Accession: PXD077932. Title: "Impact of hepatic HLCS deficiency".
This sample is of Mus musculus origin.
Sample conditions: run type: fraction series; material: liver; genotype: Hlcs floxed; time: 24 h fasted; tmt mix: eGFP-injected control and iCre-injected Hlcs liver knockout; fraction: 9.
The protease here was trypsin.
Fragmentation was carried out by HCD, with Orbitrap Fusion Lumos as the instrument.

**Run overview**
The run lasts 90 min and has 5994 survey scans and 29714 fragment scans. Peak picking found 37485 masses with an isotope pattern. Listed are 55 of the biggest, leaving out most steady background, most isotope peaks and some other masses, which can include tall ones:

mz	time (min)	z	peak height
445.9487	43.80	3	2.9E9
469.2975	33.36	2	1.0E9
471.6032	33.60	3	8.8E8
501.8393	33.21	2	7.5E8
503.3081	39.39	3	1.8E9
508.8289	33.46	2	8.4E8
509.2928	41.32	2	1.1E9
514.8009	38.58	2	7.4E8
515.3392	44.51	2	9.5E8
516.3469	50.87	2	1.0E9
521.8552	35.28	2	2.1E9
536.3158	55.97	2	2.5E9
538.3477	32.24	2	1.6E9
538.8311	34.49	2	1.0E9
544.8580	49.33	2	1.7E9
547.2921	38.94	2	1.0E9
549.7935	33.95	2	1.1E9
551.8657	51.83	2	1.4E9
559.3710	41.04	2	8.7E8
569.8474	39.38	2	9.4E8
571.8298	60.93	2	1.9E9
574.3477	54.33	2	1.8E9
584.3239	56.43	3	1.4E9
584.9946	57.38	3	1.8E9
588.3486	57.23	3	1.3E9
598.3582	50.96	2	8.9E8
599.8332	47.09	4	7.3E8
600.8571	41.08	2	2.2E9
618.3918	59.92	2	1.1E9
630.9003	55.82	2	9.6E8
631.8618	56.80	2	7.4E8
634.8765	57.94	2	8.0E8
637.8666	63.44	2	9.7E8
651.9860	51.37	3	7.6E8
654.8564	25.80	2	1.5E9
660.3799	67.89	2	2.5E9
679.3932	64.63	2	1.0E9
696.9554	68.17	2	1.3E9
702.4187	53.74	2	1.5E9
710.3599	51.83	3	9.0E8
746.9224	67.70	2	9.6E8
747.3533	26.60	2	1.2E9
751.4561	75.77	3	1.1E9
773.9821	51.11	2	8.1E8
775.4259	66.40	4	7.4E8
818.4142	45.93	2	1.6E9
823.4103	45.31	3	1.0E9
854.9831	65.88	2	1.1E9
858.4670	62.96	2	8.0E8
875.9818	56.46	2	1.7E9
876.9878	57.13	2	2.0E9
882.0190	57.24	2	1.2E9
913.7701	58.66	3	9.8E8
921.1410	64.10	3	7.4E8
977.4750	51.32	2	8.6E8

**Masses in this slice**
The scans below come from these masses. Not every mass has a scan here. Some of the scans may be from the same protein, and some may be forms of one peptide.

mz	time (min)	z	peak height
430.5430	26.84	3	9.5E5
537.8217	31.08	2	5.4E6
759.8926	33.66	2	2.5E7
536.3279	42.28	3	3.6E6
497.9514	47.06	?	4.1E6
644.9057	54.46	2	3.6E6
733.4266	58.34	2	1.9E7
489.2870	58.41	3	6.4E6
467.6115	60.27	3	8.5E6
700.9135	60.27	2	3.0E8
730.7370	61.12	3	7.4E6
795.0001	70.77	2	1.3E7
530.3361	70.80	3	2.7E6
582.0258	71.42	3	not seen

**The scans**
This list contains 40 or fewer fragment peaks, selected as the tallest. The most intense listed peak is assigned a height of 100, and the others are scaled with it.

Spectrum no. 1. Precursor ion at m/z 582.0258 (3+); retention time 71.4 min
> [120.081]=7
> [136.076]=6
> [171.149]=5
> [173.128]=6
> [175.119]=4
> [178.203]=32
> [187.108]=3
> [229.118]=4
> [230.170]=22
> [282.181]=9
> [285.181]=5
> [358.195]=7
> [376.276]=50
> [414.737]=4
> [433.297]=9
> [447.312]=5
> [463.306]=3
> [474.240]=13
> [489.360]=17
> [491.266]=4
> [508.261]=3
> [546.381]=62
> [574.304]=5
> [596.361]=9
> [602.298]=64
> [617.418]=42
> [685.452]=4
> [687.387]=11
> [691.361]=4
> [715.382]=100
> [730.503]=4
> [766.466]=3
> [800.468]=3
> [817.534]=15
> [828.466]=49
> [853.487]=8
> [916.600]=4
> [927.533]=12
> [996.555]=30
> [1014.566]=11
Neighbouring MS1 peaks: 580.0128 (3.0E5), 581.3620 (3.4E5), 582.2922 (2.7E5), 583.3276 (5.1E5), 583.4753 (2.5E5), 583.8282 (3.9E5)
Sequence: [TMT6plex]-EDQILVSLAGLK[TMT6plex]
Probability correct: 0.99
Fragment ions: 715.382 b4; 602.298 b3; 546.381 y3; 376.276 y1; 828.466 b5; 617.418 y4; 996.555 b7-H2O; 230.170 cleaved tag; 489.360 y2; 817.534 y6; 474.240 b2; 927.533 b6; 687.387 a4; 1014.566 b7; 574.304 a3; 916.600 y7; 730.503 y5; 187.108 int. VS; 800.468 a5

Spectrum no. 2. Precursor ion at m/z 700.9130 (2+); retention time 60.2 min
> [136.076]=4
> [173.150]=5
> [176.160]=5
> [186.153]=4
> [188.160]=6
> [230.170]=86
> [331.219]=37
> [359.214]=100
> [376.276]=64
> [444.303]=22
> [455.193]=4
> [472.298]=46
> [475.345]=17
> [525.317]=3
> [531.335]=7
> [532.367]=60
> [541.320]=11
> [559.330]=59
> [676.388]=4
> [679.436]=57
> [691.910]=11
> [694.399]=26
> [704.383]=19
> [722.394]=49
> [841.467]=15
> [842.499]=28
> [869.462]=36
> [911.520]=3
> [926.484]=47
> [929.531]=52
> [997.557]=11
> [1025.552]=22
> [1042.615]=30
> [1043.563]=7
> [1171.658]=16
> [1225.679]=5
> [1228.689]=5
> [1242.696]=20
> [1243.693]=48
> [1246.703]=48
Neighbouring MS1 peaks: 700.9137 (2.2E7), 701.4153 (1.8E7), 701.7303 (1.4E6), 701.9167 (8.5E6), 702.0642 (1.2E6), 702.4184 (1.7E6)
Sequence: [TMT6plex]-EISYFGVK[TMT6plex]
Probability correct: 0.65
Alternatives: [TMT6plex]-ELSYFGVK[TMT6plex] [0.30]
Fragment ions under the best match: 359.214 b1; 230.170 cleaved tag; 376.276 y1; 532.367 y3; 559.330 b3; 679.436 y4; 929.531 y6; 722.394 b4; 926.484 b6; 472.298 b2; 331.219 a1; 869.462 b5; 1042.615 y7; 842.499 y5; 694.399 a4; 1025.552 b7; 444.303 a2; 704.383 b4-H2O; 475.345 y2; 841.467 a5; 997.557 a7; 691.910 p-H2O++; 541.320 b3-H2O; 531.335 a3; 136.076 Y immonium; 455.193 int. SYFG; 911.520 y6-H2O

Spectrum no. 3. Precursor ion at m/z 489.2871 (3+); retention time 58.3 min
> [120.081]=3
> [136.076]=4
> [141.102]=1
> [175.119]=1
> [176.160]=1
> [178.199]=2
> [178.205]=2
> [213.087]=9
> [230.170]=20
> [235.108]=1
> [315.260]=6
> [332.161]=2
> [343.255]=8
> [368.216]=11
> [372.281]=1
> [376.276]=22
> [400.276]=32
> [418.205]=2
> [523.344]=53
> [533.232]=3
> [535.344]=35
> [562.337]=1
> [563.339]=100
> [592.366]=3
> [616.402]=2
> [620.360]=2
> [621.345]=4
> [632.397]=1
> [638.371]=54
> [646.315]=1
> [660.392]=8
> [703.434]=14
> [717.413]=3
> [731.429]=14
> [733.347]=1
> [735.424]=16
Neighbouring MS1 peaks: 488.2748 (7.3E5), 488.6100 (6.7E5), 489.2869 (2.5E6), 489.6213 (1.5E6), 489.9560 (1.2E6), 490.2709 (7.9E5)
Sequence: [TMT6plex]-IGYPAPN[Deamidated]FK[TMT6plex]
Probability correct: 0.99
Fragment ions: 563.339 b3; 638.371 y3; 523.344 y2; 535.344 a3; 400.276 b2; 376.276 y1; 230.170 cleaved tag; 735.424 y4; 703.434 a5; 731.429 b5; 368.216 y4++; 213.087 int. PN[Deamidated]; 343.255 b1; 660.392 b4; 315.260 a1; 136.076 Y immonium; 621.345 y3-NH3; 120.081 F immonium; 717.413 y4-H2O; 620.360 y3-H2O; 332.161 int. YPA; 372.281 a2; 632.397 a4

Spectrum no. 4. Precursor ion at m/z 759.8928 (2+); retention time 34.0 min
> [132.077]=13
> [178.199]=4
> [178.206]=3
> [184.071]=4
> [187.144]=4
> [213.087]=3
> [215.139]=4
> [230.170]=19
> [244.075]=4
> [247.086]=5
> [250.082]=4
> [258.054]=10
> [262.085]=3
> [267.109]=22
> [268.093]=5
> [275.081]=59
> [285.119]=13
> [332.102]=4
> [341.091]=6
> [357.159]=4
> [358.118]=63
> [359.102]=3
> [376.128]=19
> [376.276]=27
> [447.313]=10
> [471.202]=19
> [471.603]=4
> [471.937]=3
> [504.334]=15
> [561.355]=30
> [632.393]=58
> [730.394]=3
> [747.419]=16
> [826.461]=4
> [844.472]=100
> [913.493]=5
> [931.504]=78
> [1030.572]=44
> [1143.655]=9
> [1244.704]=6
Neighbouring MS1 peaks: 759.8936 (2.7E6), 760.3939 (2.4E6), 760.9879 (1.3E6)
Sequence: NC[Carbamidomethyl]TIVSPDAGGAK[TMT6plex]
Probability correct: 0.99
Fragment ions: 844.472 y7; 931.504 y8; 358.118 b3-H2O; 275.081 b2; 632.393 y5; 1030.572 y9; 561.355 y4; 376.276 y1; 471.202 b4-H2O; 230.170 cleaved tag; 376.128 b3; 747.419 y6; 504.334 y3; 447.313 y2; 258.054 b2-NH3; 1143.655 y10; 1244.704 y11; 913.493 y8-H2O; 247.086 a2; 187.144 int. TI-CO; 826.461 y7-H2O; 215.139 int. TI; 244.075 int. C[Carbamidomethyl]T-H2O; 262.085 int. C[Carbamidomethyl]T; 213.087 int. PD; 359.102 b3-NH3; 730.394 y6-NH3

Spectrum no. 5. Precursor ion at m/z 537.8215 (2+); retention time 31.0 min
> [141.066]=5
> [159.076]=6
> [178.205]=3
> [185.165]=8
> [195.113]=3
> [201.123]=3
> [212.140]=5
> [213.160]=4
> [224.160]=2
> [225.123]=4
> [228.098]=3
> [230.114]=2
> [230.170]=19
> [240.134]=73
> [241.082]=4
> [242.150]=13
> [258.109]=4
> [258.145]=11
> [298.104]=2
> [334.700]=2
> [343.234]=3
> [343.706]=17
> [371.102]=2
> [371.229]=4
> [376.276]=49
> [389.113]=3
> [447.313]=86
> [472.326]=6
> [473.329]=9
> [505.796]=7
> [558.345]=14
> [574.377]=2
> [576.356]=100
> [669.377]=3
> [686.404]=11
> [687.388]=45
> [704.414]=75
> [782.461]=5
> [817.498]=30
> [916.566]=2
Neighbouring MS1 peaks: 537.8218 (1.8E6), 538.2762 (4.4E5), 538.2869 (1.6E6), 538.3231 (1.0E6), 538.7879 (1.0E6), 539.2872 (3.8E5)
Sequence: GTVLQEAK[TMT6plex]
Probability correct: 0.99
Fragment ions: 576.356 y3; 447.313 y2; 704.414 y4; 240.134 b3-H2O; 376.276 y1; 687.388 y4-NH3; 817.498 y5; 230.170 cleaved tag; 343.706 y4-H2O++; 558.345 y3-H2O; 242.150 int. LQ; 686.404 y4-H2O; 258.145 b3; 185.165 int. VL-CO; 159.076 b2; 141.066 b2-H2O; 258.109 int. QE; 371.229 b4; 213.160 int. VL; 201.123 int. TV; 343.234 a4; 916.566 y6; 230.114 int. QE-CO

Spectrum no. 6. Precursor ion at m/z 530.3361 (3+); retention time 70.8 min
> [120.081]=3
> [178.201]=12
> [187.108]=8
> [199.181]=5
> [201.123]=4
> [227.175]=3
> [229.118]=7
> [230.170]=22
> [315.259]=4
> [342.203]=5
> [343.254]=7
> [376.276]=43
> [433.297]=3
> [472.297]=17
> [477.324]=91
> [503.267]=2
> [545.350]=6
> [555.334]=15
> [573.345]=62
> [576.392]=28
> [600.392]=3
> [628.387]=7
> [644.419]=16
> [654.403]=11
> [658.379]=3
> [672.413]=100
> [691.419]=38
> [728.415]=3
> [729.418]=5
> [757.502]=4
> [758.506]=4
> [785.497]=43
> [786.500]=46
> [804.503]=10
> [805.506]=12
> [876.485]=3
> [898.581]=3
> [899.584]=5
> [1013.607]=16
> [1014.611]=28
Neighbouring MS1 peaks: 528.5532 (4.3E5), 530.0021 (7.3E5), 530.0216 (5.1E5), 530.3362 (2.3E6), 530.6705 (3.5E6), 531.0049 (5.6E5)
Sequence: [TMT6plex]-LETVILDVTK[TMT6plex]
Probability correct: 0.99
Fragment ions: 672.413 b4; 477.324 y2; 573.345 b3; 786.500 y5-H2O; 785.497 b5; 376.276 y1; 691.419 y4; 576.392 y3; 230.170 cleaved tag; 472.297 b2; 644.419 a4; 1013.607 b7; 555.334 b3-H2O; 654.403 b4-H2O; 804.503 y5; 343.254 b1; 229.118 int. LD; 545.350 a3; 899.584 y6-H2O; 342.203 int. ILD; 199.181 int. IL-CO; 201.123 int. TV; 315.259 a1; 757.502 a5; 898.581 b6; 227.175 int. IL

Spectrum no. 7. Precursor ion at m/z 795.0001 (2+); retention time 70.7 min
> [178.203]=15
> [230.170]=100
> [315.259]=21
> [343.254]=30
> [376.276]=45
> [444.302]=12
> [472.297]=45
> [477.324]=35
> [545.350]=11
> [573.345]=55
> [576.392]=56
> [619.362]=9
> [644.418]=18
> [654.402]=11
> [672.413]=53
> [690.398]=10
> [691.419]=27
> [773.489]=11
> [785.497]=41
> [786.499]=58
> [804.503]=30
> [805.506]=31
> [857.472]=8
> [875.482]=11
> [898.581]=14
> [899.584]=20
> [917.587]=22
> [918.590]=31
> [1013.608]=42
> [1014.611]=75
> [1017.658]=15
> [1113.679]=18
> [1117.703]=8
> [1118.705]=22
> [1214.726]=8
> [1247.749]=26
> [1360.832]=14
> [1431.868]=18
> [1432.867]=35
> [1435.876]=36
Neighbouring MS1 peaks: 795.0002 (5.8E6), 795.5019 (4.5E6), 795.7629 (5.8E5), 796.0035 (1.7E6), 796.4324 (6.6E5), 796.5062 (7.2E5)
Same neutral mass as scan 6, at another charge and at about the same time. The peaks in common include scan 6's b5, b6, b7, y1, y2, y3, y4 and y5.
Sequence: [TMT6plex]-LETVILDVTK[TMT6plex]
Probability correct: 0.99
Fragment ions: 230.170 cleaved tag; 576.392 y3; 573.345 b3; 672.413 b4; 376.276 y1; 472.297 b2; 1013.608 b7; 785.497 b5; 477.324 y2; 805.506 y5 isotope; 343.254 b1; 804.503 y5; 691.419 y4; 917.587 y6; 315.259 a1; 899.584 y6-H2O; 644.418 a4; 898.581 b6; 444.302 a2; 654.402 b4-H2O; 545.350 a3; 1117.703 y8

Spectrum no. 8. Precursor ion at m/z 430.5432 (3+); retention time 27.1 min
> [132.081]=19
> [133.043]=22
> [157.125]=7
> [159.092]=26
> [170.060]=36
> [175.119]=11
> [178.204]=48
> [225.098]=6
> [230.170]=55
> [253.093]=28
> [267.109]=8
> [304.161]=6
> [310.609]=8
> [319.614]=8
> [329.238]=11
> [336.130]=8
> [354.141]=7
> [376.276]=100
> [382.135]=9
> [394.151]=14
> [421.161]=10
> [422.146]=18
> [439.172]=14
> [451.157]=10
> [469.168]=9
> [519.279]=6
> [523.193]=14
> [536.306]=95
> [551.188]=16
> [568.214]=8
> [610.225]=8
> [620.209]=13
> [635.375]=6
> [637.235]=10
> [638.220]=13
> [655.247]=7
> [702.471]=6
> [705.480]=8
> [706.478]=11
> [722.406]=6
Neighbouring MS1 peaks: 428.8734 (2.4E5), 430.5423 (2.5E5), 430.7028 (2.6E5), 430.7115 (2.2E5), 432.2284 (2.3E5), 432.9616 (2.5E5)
Sequence: WDHESVC[Carbamidomethyl]K[TMT6plex]
Probability correct: 0.99
Fragment ions: 376.276 y1; 536.306 y2; 230.170 cleaved tag; 159.092 W immonium; 133.043 C(cam) immonium; 439.172 b3; 421.161 b3-H2O; 637.235 b5-H2O; 469.168 int. DHES; 382.135 int. DHE; 568.214 b4; 336.130 int. HES-H2O; 354.141 int. HES; 655.247 b5; 519.279 y2-NH3; 722.406 y4; 635.375 y3

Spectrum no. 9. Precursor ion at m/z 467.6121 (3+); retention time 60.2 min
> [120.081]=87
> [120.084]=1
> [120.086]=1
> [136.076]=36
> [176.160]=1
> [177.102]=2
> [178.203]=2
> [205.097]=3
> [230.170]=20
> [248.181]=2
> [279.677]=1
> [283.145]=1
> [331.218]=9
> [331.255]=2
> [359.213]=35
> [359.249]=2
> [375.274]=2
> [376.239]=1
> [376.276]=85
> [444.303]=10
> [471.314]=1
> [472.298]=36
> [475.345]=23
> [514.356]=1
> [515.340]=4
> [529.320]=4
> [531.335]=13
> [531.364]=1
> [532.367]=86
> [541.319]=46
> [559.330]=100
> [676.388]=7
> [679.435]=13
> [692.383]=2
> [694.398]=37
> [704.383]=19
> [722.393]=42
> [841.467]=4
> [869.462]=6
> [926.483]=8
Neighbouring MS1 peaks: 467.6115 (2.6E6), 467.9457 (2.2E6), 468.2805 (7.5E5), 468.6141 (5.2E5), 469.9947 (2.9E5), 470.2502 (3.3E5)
Sequence: [TMT6plex]-EISYFGVK[TMT6plex]
Probability correct: 0.65
Alternatives: [TMT6plex]-ELSYFGVK[TMT6plex] [0.30]
Fragment ions under the best match: 559.330 b3; 120.081 F immonium; 532.367 y3; 376.276 y1; 541.319 b3-H2O; 722.393 b4; 694.398 a4; 472.298 b2; 136.076 Y immonium; 359.213 b1; 475.345 y2; 230.170 cleaved tag; 704.383 b4-H2O; 679.435 y4; 531.335 a3; 444.303 a2; 331.218 a1; 926.483 b6; 869.462 b5; 515.340 y3-NH3; 841.467 a5; 205.097 int. FG; 359.249 y1-NH3; 177.102 int. FG-CO; 514.356 y3-H2O

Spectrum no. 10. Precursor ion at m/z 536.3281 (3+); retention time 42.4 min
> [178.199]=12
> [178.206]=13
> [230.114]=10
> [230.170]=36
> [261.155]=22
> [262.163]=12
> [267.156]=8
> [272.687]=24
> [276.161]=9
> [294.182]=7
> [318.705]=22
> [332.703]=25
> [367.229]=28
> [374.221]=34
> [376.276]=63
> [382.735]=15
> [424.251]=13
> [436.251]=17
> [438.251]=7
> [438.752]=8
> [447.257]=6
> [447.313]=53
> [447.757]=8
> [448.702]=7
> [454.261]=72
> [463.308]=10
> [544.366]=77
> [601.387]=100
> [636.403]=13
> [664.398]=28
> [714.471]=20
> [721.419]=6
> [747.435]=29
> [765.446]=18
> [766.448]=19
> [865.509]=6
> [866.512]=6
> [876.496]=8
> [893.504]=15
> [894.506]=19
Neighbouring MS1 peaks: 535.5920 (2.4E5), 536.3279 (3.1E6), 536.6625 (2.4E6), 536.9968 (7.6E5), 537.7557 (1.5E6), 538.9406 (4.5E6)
Sequence: [TMT6plex]-HSPLTQLGPAK[TMT6plex]
Probability correct: 0.99
Fragment ions: 601.387 y4; 544.366 y3; 454.261 b2; 376.276 y1; 447.313 y2; 230.170 cleaved tag; 374.221 b5-H2O++; 747.435 b5-H2O; 664.398 b4; 367.229 b1; 332.703 b4++; 272.687 y3++; 714.471 y5; 765.446 b5; 436.251 b2-H2O; 893.504 b6; 636.403 a4; 230.114 int. TQ; 276.161 b3++; 438.752 b6-H2O++ isotope; 267.156 b3-H2O++; 438.251 b6-H2O++; 866.512 a6 isotope; 447.257 b6++; 865.509 a6

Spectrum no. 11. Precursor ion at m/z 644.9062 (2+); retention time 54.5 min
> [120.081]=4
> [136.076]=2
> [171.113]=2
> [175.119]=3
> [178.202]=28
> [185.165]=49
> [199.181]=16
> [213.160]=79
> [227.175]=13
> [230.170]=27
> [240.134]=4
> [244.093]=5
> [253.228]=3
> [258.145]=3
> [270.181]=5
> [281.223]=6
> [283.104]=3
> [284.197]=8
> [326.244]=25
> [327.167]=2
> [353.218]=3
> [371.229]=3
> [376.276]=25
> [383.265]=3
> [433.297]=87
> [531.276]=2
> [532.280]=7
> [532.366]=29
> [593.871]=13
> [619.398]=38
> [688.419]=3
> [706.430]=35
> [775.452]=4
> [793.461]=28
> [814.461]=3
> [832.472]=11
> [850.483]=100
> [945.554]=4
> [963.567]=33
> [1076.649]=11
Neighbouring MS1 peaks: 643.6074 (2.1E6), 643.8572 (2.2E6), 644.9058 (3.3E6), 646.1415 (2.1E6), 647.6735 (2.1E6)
Sequence: LVLLGSSSVGK[TMT6plex]
Probability correct: 0.99
Fragment ions: 850.483 y7; 433.297 y2; 213.160 b2; 185.165 a2; 619.398 y4; 706.430 y5; 963.567 y8; 532.366 y3; 793.461 y6; 230.170 cleaved tag; 326.244 b3; 376.276 y1; 199.181 int. LL-CO; 227.175 int. LL; 832.472 y7-H2O; 1076.649 y9; 284.197 int. LLG; 945.554 y8-H2O; 240.134 int. LGS-H2O; 775.452 y6-H2O; 371.229 int. LLGS; 688.419 y5-H2O; 258.145 int. LGS; 383.265 int. VLLG; 171.113 int. LG

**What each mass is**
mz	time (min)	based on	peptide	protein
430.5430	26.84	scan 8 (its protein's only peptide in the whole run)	WDHESVC[Carbamidomethyl]K[TMT6plex]	Luc7l3 (rests on one peptide)
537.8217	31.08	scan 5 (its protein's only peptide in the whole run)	GTVLQEAK[TMT6plex]	Scarb1 (rests on one peptide)
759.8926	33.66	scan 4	NC[Carbamidomethyl]TIVSPDAGGAK[TMT6plex]	Prps1
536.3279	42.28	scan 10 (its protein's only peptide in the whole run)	[TMT6plex]-HSPLTQLGPAK[TMT6plex]	Mrps28 (rests on one peptide)
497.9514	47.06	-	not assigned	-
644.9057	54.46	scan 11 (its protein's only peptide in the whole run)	LVLLGSSSVGK[TMT6plex]	Rab17 (rests on one peptide)
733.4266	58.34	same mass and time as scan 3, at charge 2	[TMT6plex]-IGYPAPN[Deamidated]FK[TMT6plex]	Prdx1
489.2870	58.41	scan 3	[TMT6plex]-IGYPAPN[Deamidated]FK[TMT6plex]	Prdx1
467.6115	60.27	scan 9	[TMT6plex]-EISYFGVK[TMT6plex] (I or L uncertain)	Rdh7 (or a close relative)
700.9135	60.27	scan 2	[TMT6plex]-EISYFGVK[TMT6plex] (I or L uncertain)	Rdh7 (or a close relative)
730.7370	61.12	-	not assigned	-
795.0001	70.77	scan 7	[TMT6plex]-LETVILDVTK[TMT6plex]	Rdh7 (or a close relative)
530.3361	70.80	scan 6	[TMT6plex]-LETVILDVTK[TMT6plex]	Rdh7 (or a close relative)
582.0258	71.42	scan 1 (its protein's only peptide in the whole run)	[TMT6plex]-EDQILVSLAGLK[TMT6plex]	Tbc1d5 (rests on one peptide)

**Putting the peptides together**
- Scans 2, 6, 7 and 9: 2 peptides of Retinol dehydrogenase 7 (Rdh7, O88451). These scans cover residues 77-86 and 192-199 of its 316 residues. Each could also come from a close relative.